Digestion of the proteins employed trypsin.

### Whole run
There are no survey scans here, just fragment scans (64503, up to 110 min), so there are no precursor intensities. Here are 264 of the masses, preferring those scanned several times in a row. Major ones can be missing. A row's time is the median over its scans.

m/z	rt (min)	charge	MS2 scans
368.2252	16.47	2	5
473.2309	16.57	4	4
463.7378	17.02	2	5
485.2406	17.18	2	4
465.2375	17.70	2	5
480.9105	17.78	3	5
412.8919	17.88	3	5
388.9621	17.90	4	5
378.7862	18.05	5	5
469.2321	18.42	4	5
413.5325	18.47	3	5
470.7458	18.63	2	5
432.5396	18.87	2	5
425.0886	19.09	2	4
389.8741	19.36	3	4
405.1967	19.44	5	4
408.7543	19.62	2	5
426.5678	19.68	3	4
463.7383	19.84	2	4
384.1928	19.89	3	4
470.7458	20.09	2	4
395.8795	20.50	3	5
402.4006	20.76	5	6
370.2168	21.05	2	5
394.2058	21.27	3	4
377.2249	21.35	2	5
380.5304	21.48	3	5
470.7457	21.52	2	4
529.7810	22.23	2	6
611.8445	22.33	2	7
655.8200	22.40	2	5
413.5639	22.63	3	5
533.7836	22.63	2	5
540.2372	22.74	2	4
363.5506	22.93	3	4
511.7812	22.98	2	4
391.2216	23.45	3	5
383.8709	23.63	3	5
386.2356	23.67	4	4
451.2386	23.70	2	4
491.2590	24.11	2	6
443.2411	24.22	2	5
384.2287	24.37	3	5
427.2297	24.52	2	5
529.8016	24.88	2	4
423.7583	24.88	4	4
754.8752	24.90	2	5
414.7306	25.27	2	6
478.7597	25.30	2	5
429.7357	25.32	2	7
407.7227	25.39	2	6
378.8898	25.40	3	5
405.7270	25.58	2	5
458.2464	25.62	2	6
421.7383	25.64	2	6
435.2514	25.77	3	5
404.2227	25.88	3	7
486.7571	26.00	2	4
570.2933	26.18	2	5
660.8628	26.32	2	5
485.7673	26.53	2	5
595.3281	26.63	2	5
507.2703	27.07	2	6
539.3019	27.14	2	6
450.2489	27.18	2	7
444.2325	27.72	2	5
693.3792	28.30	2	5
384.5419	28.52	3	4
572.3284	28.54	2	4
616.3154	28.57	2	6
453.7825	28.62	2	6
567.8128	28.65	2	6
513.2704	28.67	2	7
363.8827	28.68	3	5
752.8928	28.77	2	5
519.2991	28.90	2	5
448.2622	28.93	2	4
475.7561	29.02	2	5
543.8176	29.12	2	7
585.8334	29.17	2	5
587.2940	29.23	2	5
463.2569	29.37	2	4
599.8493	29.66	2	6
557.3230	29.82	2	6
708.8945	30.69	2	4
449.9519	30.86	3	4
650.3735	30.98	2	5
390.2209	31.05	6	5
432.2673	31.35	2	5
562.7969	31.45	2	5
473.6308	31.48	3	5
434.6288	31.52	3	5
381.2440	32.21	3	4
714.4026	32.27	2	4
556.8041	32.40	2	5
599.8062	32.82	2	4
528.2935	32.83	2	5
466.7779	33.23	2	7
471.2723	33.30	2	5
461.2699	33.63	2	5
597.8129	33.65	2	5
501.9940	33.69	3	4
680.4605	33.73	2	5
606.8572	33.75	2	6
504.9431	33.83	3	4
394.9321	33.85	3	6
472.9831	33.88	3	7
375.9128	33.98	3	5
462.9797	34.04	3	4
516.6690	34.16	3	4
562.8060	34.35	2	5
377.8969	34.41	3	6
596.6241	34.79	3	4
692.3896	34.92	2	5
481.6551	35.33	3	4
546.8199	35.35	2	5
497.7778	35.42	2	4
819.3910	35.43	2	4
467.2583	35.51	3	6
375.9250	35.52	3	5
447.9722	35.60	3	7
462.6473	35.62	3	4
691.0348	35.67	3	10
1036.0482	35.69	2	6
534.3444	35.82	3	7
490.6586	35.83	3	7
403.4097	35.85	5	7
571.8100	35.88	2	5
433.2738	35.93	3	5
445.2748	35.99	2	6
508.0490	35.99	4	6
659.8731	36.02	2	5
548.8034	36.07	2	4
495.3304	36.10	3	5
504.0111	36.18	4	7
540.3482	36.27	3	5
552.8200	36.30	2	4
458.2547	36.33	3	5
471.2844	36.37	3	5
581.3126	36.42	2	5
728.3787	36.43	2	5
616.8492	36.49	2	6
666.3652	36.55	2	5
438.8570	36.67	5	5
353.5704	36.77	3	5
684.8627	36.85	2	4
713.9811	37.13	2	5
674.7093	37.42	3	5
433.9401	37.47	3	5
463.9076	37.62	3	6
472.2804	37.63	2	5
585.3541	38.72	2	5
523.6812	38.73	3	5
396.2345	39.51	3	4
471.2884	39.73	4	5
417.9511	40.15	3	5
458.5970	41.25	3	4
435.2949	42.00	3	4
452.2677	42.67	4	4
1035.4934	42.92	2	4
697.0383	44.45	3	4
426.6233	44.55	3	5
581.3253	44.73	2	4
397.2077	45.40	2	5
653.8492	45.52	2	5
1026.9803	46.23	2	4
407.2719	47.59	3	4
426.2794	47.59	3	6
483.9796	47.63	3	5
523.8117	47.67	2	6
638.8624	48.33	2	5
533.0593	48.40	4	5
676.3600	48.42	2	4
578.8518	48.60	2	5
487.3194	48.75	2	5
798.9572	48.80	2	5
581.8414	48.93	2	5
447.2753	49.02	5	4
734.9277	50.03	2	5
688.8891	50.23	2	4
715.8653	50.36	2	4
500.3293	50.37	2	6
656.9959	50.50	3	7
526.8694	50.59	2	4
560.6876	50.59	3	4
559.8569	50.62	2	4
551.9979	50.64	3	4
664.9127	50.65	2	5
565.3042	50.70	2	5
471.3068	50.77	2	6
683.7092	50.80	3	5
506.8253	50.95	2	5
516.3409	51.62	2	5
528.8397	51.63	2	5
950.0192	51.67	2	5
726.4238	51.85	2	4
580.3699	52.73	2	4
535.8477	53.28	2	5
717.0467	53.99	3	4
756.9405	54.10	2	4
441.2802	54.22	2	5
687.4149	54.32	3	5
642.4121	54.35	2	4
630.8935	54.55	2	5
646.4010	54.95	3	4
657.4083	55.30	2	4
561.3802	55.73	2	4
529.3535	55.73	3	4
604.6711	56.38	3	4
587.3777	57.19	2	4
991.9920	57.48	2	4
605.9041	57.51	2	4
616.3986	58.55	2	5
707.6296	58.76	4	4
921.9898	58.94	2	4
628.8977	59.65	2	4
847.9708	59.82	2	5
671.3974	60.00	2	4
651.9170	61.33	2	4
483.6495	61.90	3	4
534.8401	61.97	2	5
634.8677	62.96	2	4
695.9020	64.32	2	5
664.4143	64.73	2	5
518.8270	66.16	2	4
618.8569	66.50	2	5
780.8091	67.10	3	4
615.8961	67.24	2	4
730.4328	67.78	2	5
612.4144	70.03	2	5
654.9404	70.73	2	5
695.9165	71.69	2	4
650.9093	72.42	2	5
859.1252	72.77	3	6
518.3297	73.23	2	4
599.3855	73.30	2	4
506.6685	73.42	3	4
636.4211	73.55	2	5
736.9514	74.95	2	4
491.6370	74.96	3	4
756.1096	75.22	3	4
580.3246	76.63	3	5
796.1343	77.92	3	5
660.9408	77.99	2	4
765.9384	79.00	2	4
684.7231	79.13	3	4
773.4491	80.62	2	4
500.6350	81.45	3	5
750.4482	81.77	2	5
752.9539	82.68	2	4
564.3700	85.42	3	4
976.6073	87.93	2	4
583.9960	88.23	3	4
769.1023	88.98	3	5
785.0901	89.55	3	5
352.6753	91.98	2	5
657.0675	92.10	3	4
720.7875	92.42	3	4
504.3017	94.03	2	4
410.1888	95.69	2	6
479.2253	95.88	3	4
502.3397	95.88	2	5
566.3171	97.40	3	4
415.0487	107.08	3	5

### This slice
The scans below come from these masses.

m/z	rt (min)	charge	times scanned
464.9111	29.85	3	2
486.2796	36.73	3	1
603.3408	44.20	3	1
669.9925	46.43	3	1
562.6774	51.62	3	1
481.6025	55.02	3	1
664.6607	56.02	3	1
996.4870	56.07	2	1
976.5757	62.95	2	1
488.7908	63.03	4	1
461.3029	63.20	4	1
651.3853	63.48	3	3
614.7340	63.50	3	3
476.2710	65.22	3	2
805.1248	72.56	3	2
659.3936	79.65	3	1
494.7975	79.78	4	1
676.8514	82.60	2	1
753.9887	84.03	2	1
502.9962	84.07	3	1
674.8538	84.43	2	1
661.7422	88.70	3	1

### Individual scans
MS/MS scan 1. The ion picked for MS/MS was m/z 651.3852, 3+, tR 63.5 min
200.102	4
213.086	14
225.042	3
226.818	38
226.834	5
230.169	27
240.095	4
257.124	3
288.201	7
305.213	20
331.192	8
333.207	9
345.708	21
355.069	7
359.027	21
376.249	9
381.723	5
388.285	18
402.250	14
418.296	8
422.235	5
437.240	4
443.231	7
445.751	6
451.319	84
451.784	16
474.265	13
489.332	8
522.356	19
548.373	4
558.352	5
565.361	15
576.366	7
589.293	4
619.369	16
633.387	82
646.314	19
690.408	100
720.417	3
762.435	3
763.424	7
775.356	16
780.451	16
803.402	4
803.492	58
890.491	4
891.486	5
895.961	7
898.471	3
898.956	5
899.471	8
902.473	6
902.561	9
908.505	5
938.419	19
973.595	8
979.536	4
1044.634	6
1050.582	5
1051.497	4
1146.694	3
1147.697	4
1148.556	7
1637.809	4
Proposed peptide: [+304.2071]-LSNALVAAQQSNK[+304.2071] (prob. 0.99)
Explained peaks:
mz,ion
200.102,internal AQ
257.124,internal QQ
305.213,intact tag
381.723,y4-H2O++
418.296,b1
445.751,y5-H2O++
451.319,y1
565.361,y2
619.369,b3
690.408,b4
762.435,y4-H2O
763.424,y4-NH3
780.451,y4
803.492,b5
890.491,y5-H2O
891.486,y5-NH3
902.561,b6
908.505,y5
973.595,b7
979.536,y6
1044.634,b8
1050.582,y7
Looks chimeric with: [+304.2071]-ALSNPDLYEGDGELR (3+), giving y2 288.201, y4 474.265, b2 489.332, b3 576.366, y5 589.293, y6 646.314, y7 775.356, y8 938.419, y9 1051.497

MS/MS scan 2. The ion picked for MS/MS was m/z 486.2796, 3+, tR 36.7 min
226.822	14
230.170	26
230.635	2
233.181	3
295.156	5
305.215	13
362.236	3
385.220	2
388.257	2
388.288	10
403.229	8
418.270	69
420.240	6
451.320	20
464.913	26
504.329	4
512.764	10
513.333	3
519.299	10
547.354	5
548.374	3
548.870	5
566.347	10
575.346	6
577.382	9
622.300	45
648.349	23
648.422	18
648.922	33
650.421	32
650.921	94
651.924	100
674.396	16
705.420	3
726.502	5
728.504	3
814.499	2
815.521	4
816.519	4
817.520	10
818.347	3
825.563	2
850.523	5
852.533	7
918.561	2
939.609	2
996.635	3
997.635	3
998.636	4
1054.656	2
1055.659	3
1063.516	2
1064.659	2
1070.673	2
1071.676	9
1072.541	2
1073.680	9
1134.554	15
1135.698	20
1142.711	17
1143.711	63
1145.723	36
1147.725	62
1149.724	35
Proposed peptide: [+304.2071]-DSDLRDK[+304.2071] (prob. 0.85)
Explained peaks:
mz,ion
305.215,intact tag
418.270,y4++
420.240,b1
451.320,y1
519.299,y6++
566.347,y2
622.300,b3
705.420,y3-NH3
817.520,y4-H2O

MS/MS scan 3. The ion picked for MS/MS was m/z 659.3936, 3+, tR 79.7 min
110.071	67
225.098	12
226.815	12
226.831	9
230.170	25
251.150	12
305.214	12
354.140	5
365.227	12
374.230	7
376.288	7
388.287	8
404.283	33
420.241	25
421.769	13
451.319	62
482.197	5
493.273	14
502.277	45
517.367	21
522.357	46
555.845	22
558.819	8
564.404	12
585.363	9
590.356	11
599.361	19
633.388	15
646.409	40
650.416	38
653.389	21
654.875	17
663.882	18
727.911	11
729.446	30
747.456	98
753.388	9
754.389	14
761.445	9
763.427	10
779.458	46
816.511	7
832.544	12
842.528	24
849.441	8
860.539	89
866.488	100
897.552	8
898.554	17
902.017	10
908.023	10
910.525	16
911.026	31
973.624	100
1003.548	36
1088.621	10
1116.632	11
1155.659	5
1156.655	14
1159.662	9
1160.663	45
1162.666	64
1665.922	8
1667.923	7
Proposed peptide: [+304.2071]-VLETILHSEQAK[+304.2071] (prob. 0.99)
Explained peaks:
mz,ion
110.071,immonium H
225.098,internal HS
251.150,internal LH
305.214,intact tag
354.140,internal HSE
376.288,a1
404.283,b1
451.319,y1
482.197,internal HSEQ
493.273,y6-H2O++
502.277,y6++
517.367,b2
522.357,y2
555.845,b7++
558.819,y7++
590.356,b8-H2O++
599.361,b8++
633.388,y3-NH3
646.409,b3
650.416,y3
653.389,p-H2O+++
654.875,b9-H2O++
663.882,b9++
727.911,b10++
729.446,b4-H2O
747.456,b4
761.445,y4-H2O
763.427,b11++
779.458,y4
832.544,a5
842.528,b5-H2O
860.539,b5
866.488,y5
973.624,b6
1003.548,y6
1116.632,y7

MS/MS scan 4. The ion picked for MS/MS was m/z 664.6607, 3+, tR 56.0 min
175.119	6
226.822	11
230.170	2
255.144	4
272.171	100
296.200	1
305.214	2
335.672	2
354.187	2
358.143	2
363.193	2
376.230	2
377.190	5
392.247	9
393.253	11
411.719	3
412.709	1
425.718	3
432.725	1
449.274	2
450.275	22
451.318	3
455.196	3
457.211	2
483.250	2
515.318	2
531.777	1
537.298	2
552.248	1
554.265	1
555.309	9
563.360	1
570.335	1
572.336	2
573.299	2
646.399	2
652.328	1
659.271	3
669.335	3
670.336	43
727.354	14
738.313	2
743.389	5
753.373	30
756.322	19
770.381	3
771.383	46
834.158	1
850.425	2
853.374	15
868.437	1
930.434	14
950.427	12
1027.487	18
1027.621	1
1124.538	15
Proposed peptide: [+304.2071]-SYDTPPPPMEVSDPR (prob. 0.99)
Explained peaks:
mz,ion
175.119,y1
255.144,y2-NH3
272.171,y2
305.214,intact tag
358.143,internal PME
392.247,b1
455.196,internal PPME
457.211,internal PMEV
537.298,b2-H2O
552.248,internal PPPME
554.265,y10-NH3++
555.309,b2
573.299,y5
652.328,b3-H2O
659.271,internal PMEVSD
670.336,b3
743.389,a4
753.373,b4-H2O
771.383,b4
850.425,b5-H2O
868.437,b5
930.434,y8
1027.487,y9
1124.538,y10

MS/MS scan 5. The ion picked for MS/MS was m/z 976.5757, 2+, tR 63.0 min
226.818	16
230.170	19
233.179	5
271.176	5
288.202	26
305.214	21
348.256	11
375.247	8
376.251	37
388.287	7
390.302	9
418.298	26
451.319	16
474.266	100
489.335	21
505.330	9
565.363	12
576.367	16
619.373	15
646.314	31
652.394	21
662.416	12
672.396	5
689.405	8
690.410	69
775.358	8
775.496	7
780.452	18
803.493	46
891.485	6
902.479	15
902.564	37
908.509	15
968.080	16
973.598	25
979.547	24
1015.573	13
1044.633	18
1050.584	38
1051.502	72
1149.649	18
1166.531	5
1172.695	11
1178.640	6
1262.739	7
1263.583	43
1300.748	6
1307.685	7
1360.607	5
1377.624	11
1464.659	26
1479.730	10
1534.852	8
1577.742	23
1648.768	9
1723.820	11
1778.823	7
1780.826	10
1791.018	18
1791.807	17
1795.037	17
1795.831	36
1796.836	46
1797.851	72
The same neutral mass as scan 1, at another charge. The peaks in common include that scan's b7, b8, y1, y2, y4, y5, y6 and y7.
Proposed peptide: [+304.2071]-LSNALVAAQQSNK[+304.2071] (prob. 0.99)
Explained peaks:
mz,ion
305.214,intact tag
390.302,a1
418.298,b1
451.319,y1
505.330,b2
565.363,y2
619.373,b3
652.394,y3
662.416,a4
672.396,b4-H2O
690.410,b4
775.496,a5
780.452,y4
803.493,b5
891.485,y5-NH3
902.564,b6
908.509,y5
973.598,b7
979.547,y6
1044.633,b8
1050.584,y7
1149.649,y8
1172.695,b9
1262.739,y9
1300.748,b10
1534.852,y12
Looks chimeric with: [+304.2071]-ALSNPDLYEGDGELR (2+), giving y2 288.202, y4 474.266, b2 489.335, b3 576.367, y6 646.314, y7 775.358, b7 1015.573, y9 1051.502, y10 1166.531, b8 1178.640, y11 1263.583, b9 1307.685, y12 1377.624, y13 1464.659, b11 1479.730, y14 1577.742

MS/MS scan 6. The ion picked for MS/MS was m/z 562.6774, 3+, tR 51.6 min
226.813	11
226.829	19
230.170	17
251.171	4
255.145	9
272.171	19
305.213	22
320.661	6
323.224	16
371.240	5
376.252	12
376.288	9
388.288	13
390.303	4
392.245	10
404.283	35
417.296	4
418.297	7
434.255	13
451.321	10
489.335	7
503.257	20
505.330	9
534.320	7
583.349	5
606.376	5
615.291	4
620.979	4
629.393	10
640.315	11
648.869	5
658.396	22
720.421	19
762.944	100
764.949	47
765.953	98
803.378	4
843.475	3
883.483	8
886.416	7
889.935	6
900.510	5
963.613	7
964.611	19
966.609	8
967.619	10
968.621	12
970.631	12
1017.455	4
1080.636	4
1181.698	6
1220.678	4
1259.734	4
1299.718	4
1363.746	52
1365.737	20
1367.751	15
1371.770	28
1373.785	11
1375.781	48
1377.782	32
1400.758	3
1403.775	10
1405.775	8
Proposed peptide: [+304.2071]-SLTNYK[+304.2071]VPR (prob. 0.90)
Explained peaks:
mz,ion
255.145,y2-NH3
272.171,y2
305.213,intact tag
371.240,y3
392.245,b1
505.330,b2
606.376,b3
658.396,b6++
720.421,b4
883.483,b5
966.609,y5
967.619,y5 M+1
1181.698,y7

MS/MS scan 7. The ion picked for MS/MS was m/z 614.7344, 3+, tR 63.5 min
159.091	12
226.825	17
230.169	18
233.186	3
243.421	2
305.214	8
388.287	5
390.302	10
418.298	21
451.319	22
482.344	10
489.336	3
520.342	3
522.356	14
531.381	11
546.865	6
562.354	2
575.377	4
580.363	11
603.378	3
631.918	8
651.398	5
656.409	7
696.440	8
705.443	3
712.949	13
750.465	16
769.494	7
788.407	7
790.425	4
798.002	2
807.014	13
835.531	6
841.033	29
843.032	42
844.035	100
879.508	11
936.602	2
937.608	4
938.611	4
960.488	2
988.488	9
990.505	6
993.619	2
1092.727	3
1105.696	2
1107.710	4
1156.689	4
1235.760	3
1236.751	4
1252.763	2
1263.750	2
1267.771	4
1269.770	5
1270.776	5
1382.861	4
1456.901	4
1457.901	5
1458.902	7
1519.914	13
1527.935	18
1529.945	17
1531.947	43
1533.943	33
Proposed peptide: [+304.2071]-ILK[+304.2071]EGIEK[+304.2071] (prob. 0.99)
Explained peaks:
mz,ion
305.214,intact tag
390.302,a1
418.298,b1
451.319,y1
482.344,b3++
531.381,b2
546.865,b4++
562.354,y2-H2O
575.377,b5++
580.363,y2
631.918,b6++
656.409,y6++
696.440,b7++
712.949,y7++
750.465,y4
879.508,y5
1092.727,b4

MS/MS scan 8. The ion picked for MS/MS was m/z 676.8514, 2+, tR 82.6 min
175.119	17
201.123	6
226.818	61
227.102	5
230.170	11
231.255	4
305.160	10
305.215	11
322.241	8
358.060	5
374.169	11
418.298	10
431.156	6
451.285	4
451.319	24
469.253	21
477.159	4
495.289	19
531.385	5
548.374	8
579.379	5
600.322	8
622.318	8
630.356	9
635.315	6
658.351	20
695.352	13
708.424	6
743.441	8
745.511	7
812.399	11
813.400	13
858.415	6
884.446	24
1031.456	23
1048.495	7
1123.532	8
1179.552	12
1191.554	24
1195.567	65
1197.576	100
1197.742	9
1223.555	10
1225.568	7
Proposed peptide: [+304.2071]-W[+3.9949]YPEFFR (prob. 0.90)
Explained peaks:
mz,ion
175.119,y1
305.160,y2-NH3
305.215,intact tag
374.169,internal PEF
469.253,y3
495.289,b1
630.356,a2
658.351,b2
695.352,y5
858.415,y6
884.446,b4

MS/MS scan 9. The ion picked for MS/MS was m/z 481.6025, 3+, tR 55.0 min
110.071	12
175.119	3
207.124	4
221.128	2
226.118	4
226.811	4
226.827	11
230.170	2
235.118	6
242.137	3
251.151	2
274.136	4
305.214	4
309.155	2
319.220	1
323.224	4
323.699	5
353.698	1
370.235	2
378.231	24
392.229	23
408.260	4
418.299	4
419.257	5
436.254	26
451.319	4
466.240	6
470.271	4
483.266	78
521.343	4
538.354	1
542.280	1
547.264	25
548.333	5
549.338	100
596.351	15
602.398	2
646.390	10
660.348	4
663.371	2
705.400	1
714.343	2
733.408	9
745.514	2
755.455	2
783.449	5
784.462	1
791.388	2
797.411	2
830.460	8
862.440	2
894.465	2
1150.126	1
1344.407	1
Proposed peptide: [+304.2071]-MLPHIPQM[+15.9949]R (prob. 0.99)
Explained peaks:
mz,ion
110.071,immonium H
175.119,y1
207.124,internal PH-CO
226.118,internal PQ
235.118,internal PH
242.137,y4-CH4SO++
251.151,internal HI
274.136,y4++
305.214,intact tag
392.229,b4++
408.260,a1
436.254,b1
483.266,y4-CH4SO
521.343,a2
547.264,y4
549.338,b2
596.351,y5-CH4SO
646.390,b3
660.348,y5
733.408,y6-CH4SO
755.455,a4
783.449,b4
797.411,y6
830.460,y7-CH4SO
894.465,y7

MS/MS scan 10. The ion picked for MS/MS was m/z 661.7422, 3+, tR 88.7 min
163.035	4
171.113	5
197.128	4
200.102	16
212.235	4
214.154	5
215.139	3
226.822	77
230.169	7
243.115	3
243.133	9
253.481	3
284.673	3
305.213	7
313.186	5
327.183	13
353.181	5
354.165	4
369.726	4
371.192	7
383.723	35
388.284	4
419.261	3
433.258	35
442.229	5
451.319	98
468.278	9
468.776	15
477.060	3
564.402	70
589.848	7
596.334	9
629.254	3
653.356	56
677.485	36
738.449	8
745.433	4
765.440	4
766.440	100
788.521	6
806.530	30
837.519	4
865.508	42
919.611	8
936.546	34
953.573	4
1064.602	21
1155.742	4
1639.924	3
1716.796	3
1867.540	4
Proposed peptide: [+304.2071]-YQGLVAQIELLK[+304.2071] (prob. 0.99)
Explained peaks:
mz,ion
171.113,internal GL
200.102,internal AQ
215.139,internal IE-CO
243.133,internal IE
305.213,intact tag
313.186,internal AQI
353.181,internal QIE-H2O
371.192,internal QIE
442.229,internal AQIE
451.319,y1
468.278,b1
564.402,y2
596.334,b2
653.356,b3
677.485,y3
738.449,a4
766.440,b4
788.521,y4-H2O
806.530,y4
865.508,b5
919.611,y5
936.546,b6
1064.602,b7

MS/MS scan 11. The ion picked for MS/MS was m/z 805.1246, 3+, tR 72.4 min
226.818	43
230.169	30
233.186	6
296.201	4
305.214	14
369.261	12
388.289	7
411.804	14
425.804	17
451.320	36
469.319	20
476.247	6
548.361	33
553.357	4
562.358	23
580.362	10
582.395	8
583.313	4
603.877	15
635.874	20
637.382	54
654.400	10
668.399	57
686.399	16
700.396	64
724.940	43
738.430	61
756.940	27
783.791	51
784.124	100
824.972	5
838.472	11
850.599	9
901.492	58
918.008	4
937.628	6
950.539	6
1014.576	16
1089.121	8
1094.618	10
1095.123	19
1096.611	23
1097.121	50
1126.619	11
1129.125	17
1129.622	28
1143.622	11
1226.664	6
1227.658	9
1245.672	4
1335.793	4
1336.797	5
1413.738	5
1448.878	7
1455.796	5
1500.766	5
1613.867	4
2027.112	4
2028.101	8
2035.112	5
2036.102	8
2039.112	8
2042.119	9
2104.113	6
Proposed peptide: [+304.2071]-K[+304.2071]ISWM[+15.9949]EIYTGEK[+304.2071] (prob. 0.99)
Explained peaks:
mz,ion
305.214,intact tag
369.261,b1++
425.804,b2++
451.320,y1
469.319,b3++
553.357,b4-H2O++
562.358,b4++
580.362,y2
635.874,b5++
637.382,y3
700.396,b6++
738.430,y4
756.940,b7++
783.791,p-CH4SO+++
784.124,p-CH4SO+++ M+1
838.472,b8++
850.599,b2
901.492,y5
937.628,b3
1014.576,y6
1143.622,y7
1335.793,b6-CH4SO
1336.797,b6-CH4SO M+1
1448.878,b7-CH4SO

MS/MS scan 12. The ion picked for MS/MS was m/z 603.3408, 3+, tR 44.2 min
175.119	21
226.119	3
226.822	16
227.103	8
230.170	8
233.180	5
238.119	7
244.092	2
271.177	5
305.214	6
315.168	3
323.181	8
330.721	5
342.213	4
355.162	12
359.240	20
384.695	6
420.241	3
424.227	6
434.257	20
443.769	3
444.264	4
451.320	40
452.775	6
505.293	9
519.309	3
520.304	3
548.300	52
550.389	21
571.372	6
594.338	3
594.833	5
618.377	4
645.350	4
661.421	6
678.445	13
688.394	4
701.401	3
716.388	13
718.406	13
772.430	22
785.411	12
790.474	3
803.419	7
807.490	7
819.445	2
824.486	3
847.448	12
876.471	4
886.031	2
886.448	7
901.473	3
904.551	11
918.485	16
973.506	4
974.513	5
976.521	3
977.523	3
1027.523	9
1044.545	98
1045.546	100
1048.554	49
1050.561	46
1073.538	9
Proposed peptide: [+304.2071]-ENPASTPEQVK[+304.2071] (prob. 0.99)
Explained peaks:
mz,ion
305.214,intact tag
355.162,internal PEQ
434.257,b1
443.769,y5-H2O++
444.264,y5-NH3++
451.320,y1
452.775,y5++
520.304,a2
548.300,b2
550.389,y2
645.350,b3
661.421,y3-NH3
678.445,y3
688.394,a4
716.388,b4
785.411,b5-H2O
803.419,b5
807.490,y4

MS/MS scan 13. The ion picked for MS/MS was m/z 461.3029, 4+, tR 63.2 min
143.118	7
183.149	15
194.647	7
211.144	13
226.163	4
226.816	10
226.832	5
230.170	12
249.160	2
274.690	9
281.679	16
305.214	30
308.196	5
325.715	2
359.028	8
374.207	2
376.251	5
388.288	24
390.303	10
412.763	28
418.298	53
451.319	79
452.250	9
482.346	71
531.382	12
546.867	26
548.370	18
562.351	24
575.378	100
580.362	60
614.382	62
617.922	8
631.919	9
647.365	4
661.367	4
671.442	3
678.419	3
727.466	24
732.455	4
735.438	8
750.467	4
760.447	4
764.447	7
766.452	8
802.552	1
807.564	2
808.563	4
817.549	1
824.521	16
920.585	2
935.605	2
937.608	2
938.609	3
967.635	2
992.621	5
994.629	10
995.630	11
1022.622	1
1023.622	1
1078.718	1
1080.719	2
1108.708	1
The same neutral mass as scan 7, in a different charge state and at about the same time. The peaks in common include scan 7's b2, b3++, b4++, b5++, b6++, y1, y2 and y4.
Proposed peptide: [+304.2071]-ILK[+304.2071]EGIEK[+304.2071] (prob. 0.99)
Explained peaks:
mz,ion
226.163,y1++
281.679,y2-H2O++
305.214,intact tag
390.303,a1
418.298,b1
451.319,y1
482.346,b3++
531.382,b2
546.867,b4++
562.351,y2-H2O
575.378,b5++
580.362,y2
631.919,b6++
732.455,y4-H2O
750.467,y4

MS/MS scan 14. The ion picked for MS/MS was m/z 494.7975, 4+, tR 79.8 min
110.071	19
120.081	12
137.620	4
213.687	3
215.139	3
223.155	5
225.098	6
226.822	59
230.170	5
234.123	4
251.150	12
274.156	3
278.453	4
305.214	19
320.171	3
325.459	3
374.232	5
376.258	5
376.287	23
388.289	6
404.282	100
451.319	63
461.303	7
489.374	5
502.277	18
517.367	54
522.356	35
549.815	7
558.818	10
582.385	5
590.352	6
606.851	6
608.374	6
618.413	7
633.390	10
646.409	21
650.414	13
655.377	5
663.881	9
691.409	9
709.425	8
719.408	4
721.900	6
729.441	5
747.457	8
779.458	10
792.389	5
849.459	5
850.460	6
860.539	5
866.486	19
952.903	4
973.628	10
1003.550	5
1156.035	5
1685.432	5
The same neutral mass as scan 3, at another charge and at about the same time. Shared peaks include that scan's y1, y2, y3, y4, y5, y6, y6++ and y7++.
Proposed peptide: [+304.2071]-VLETILHSEQAK[+304.2071] (prob. 0.99)
Explained peaks:
mz,ion
110.071,immonium H
215.139,internal TI
223.155,internal LH-CO
225.098,internal HS
251.150,internal LH
305.214,intact tag
376.287,a1
404.282,b1
451.319,y1
489.374,a2
502.277,y6++
517.367,b2
522.356,y2
549.815,y7-H2O++
558.818,y7++
590.352,b8-H2O++
606.851,y8-NH3++
618.413,a3
633.390,y3-NH3
646.409,b3
650.414,y3
663.881,b9++
721.900,y10-NH3++
729.441,b4-H2O
747.457,b4
779.458,y4
849.459,y5-NH3
860.539,b5
866.486,y5
973.628,b6
1003.550,y6

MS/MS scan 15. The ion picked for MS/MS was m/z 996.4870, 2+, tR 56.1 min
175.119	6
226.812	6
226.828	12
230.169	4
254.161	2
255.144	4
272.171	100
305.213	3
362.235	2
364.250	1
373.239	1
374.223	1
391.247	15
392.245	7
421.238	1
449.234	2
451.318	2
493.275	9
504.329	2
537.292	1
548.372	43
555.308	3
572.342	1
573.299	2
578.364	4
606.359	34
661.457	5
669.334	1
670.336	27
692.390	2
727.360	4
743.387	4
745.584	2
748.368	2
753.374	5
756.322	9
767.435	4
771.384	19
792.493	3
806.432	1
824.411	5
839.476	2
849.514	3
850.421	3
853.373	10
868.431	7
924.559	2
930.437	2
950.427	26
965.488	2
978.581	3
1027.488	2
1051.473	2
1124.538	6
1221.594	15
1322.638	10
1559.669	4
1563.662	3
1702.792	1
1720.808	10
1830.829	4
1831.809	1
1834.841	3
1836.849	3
Same neutral mass as scan 4, in a different charge state and at about the same time. Recurring here: that scan's b4, b5, y1, y2, y5, y8, y9 and y10.
Proposed peptide: [+304.2071]-SYDTPPPPMEVSDPR (prob. 0.99)
Explained peaks:
mz,ion
175.119,y1
254.161,y2-H2O
255.144,y2-NH3
272.171,y2
305.213,intact tag
364.250,a1
392.245,b1
555.308,b2
573.299,y5
670.336,b3
743.387,a4
753.374,b4-H2O
771.384,b4
850.421,b5-H2O
868.431,b5
930.437,y8
965.488,b6
1027.488,y9
1124.538,y10
1221.594,y11
1322.638,y12
1702.792,b13-H2O
1720.808,b13

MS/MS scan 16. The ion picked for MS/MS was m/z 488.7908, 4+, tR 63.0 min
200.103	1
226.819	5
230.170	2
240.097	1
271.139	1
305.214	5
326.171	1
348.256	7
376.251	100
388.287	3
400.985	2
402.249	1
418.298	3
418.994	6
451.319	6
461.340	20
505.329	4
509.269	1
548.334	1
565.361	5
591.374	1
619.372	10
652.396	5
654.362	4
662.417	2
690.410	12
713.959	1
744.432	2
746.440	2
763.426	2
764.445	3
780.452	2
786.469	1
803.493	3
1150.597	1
Same neutral mass as scan 1, at another charge and at about the same time. Recurring here: that scan's b1, b3, b4, b5, y1, y2 and y4.
Proposed peptide: [+304.2071]-LSNALVAAQQSNK[+304.2071] (prob. 0.99)
Explained peaks:
mz,ion
271.139,internal AAQ
305.214,intact tag
418.298,b1
451.319,y1
505.329,b2
548.334,y2-NH3
565.361,y2
591.374,a3
619.372,b3
652.396,y3
662.417,a4
690.410,b4
763.426,y4-NH3
780.452,y4
786.469,b5-NH3
803.493,b5

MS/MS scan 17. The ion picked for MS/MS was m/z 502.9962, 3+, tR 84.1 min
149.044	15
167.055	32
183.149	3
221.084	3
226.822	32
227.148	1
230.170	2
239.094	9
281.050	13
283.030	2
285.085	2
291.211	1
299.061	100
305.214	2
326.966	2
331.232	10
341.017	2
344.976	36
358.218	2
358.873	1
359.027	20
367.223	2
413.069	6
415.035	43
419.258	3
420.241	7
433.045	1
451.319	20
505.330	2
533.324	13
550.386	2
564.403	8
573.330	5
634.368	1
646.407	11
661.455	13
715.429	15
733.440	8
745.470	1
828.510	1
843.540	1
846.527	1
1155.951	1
Proposed peptide: [+304.2071]-DLISLPLK[+304.2071] (prob. 0.99)
Explained peaks:
mz,ion
305.214,intact tag
331.232,y3++
420.241,b1
451.319,y1
505.330,a2
533.324,b2
564.403,y2
646.407,b3
661.455,y3
715.429,b4-H2O
733.440,b4
828.510,b5-H2O
846.527,b5

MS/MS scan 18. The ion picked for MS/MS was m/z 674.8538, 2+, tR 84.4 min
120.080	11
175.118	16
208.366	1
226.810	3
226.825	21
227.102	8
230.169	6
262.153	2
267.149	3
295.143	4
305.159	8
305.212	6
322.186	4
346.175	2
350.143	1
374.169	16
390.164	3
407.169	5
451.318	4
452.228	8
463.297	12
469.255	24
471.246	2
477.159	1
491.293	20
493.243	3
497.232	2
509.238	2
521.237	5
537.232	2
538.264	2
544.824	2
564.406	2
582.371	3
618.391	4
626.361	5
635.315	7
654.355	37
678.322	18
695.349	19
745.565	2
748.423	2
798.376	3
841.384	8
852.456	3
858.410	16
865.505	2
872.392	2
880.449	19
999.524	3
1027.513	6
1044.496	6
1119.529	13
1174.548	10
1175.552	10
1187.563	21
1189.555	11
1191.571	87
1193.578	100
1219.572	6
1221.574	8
Against scan 8, this peptide measures about 4.00 Da lighter. Recurring here: that scan's y1, y3, y5 and y6. Moved by the same mass: that scan's b1 to 491.293, b2 to 654.355, b4 to 880.449.
Proposed peptide: [+304.2071]-WYPEFFR (prob. 0.99)
Explained peaks:
mz,ion
120.080,immonium F
175.118,y1
305.159,y2-NH3
305.212,intact tag
322.186,y2
374.169,internal PEF
390.164,internal YPE
452.228,y3-NH3
463.297,a1
469.255,y3
491.293,b1
521.237,internal PEFF
537.232,internal YPEF
626.361,a2
654.355,b2
678.322,y5-NH3
695.349,y5
841.384,y6-NH3
852.456,a4
858.410,y6
880.449,b4
999.524,a5
1027.513,b5

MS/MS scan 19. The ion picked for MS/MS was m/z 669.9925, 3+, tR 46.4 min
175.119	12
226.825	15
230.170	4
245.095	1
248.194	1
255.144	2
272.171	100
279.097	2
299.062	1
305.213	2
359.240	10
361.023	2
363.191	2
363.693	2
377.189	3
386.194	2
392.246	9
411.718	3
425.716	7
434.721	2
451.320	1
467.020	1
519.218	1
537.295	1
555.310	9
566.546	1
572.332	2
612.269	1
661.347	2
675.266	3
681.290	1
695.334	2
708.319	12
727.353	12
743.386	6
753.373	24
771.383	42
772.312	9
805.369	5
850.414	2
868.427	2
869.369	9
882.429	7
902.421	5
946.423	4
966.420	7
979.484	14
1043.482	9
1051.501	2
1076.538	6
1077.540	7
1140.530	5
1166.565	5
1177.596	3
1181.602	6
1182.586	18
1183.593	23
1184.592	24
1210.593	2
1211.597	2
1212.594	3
Against scan 4, this peptide measures about 16.00 Da heavier. Shared peaks include that scan's b1, b2, b4, y1 and y2. Moved by the same mass: that scan's y8 to 946.423, y9 to 1043.482, y10 to 1140.530.
Proposed peptide: [+304.2071]-SYDTPPPPM[+15.9949]EVSDPR (prob. 0.99)
Explained peaks:
mz,ion
175.119,y1
245.095,internal PM[+15.9949]
255.144,y2-NH3
272.171,y2
279.097,internal YD
305.213,intact tag
392.246,b1
537.295,b2-H2O
555.310,b2
675.266,internal PM[+15.9949]EVSD
743.386,a4
753.373,b4-H2O
771.383,b4
882.429,y8-CH4SO
946.423,y8
979.484,y9-CH4SO
1043.482,y9
1076.538,y10-CH4SO
1077.540,y10-CH4SO M+1
1140.530,y10

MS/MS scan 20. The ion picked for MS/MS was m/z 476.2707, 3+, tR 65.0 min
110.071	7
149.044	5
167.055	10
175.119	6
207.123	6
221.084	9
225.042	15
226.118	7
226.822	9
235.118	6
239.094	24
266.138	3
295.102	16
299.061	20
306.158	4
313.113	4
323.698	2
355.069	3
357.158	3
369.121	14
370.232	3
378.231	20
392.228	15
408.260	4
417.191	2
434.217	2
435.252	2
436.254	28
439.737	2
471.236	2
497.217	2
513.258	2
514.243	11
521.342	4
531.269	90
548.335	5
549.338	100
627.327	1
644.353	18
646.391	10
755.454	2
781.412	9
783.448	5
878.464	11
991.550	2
Against scan 9, the neutral mass is about 16.00 Da lighter. The peaks in common include that scan's b1, b2, b3, b4, b4++ and y1. Moved by the same mass, divided by the ion's charge: that scan's y4 to 531.269, y4++ to 266.138, y5 to 644.353, y6 to 781.412, y7 to 878.464.
Proposed peptide: [+304.2071]-MLPHIPQMR (prob. 0.99)
Explained peaks:
mz,ion
110.071,immonium H
175.119,y1
207.123,internal PH-CO
226.118,internal PQ
235.118,internal PH
266.138,y4++
306.158,y2
357.158,internal PQM
392.228,b4++
408.260,a1
417.191,y3-NH3
434.217,y3
436.254,b1
439.737,y7++
513.258,y4-H2O
514.243,y4-NH3
521.342,a2
531.269,y4
549.338,b2
627.327,y5-NH3
644.353,y5
646.391,b3
755.454,a4
781.412,y6
783.448,b4
878.464,y7
991.550,y8

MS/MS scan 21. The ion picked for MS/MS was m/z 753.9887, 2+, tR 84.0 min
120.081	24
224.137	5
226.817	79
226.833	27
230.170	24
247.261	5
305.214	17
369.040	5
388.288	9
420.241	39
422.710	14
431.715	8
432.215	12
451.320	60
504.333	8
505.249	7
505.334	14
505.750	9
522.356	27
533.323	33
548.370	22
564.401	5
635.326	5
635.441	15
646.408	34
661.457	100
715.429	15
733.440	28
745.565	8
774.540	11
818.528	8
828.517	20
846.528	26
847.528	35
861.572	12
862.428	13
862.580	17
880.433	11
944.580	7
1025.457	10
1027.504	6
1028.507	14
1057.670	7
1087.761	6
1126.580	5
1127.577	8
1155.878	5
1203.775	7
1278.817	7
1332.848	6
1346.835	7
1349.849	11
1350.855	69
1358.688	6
Same neutral mass as scan 17, at another charge and at about the same time. Recurring here: scan 17's b1, b2, b3, b4, b5, y1, y2 and y3.
Proposed peptide: [+304.2071]-DLISLPLK[+304.2071] (prob. 0.99)
Explained peaks:
mz,ion
305.214,intact tag
420.241,b1
451.320,y1
505.334,a2
533.323,b2
564.401,y2
646.408,b3
661.457,y3
715.429,b4-H2O
733.440,b4
774.540,y4
818.528,a5
828.517,b5-H2O
846.528,b5
861.572,y5

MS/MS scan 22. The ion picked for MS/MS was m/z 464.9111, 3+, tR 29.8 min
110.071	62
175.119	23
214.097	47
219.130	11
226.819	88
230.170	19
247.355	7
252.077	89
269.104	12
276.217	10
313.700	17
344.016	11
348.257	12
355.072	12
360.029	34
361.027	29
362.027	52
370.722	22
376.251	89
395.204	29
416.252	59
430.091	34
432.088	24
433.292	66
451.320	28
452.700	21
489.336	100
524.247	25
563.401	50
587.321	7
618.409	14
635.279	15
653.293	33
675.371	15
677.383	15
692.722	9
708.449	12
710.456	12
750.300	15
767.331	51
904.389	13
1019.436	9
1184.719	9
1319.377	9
Proposed peptide: [+304.2071]-AIHNEEGYR (prob. 0.99)
Explained peaks:
mz,ion
110.071,immonium H
175.119,y1
313.700,b3++
348.257,a1
370.722,b4++
376.251,b1
395.204,y3
452.700,y7++
489.336,b2
524.247,y4
635.279,y5-H2O
653.293,y5
750.300,y6-NH3
767.331,y6
904.389,y7

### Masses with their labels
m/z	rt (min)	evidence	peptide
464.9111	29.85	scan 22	[+304.2071]-AIHNEEGYR
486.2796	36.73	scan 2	[+304.2071]-DSDLRDK[+304.2071]
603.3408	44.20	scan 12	[+304.2071]-ENPASTPEQVK[+304.2071]
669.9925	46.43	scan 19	[+304.2071]-SYDTPPPPM[+15.9949]EVSDPR
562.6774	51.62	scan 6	[+304.2071]-SLTNYK[+304.2071]VPR
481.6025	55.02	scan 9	[+304.2071]-MLPHIPQM[+15.9949]R
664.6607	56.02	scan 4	[+304.2071]-SYDTPPPPMEVSDPR
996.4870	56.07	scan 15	[+304.2071]-SYDTPPPPMEVSDPR
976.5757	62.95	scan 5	[+304.2071]-LSNALVAAQQSNK[+304.2071]
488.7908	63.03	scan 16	[+304.2071]-LSNALVAAQQSNK[+304.2071]
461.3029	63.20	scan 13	[+304.2071]-ILK[+304.2071]EGIEK[+304.2071]
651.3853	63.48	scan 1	[+304.2071]-LSNALVAAQQSNK[+304.2071]
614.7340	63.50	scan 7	[+304.2071]-ILK[+304.2071]EGIEK[+304.2071]
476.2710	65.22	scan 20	[+304.2071]-MLPHIPQMR
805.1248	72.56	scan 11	[+304.2071]-K[+304.2071]ISWM[+15.9949]EIYTGEK[+304.2071]
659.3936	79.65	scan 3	[+304.2071]-VLETILHSEQAK[+304.2071]
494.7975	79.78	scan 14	[+304.2071]-VLETILHSEQAK[+304.2071]
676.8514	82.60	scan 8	[+304.2071]-W[+3.9949]YPEFFR
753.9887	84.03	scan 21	[+304.2071]-DLISLPLK[+304.2071]
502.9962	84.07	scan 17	[+304.2071]-DLISLPLK[+304.2071]
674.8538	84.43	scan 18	[+304.2071]-WYPEFFR
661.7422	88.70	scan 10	[+304.2071]-YQGLVAQIELLK[+304.2071]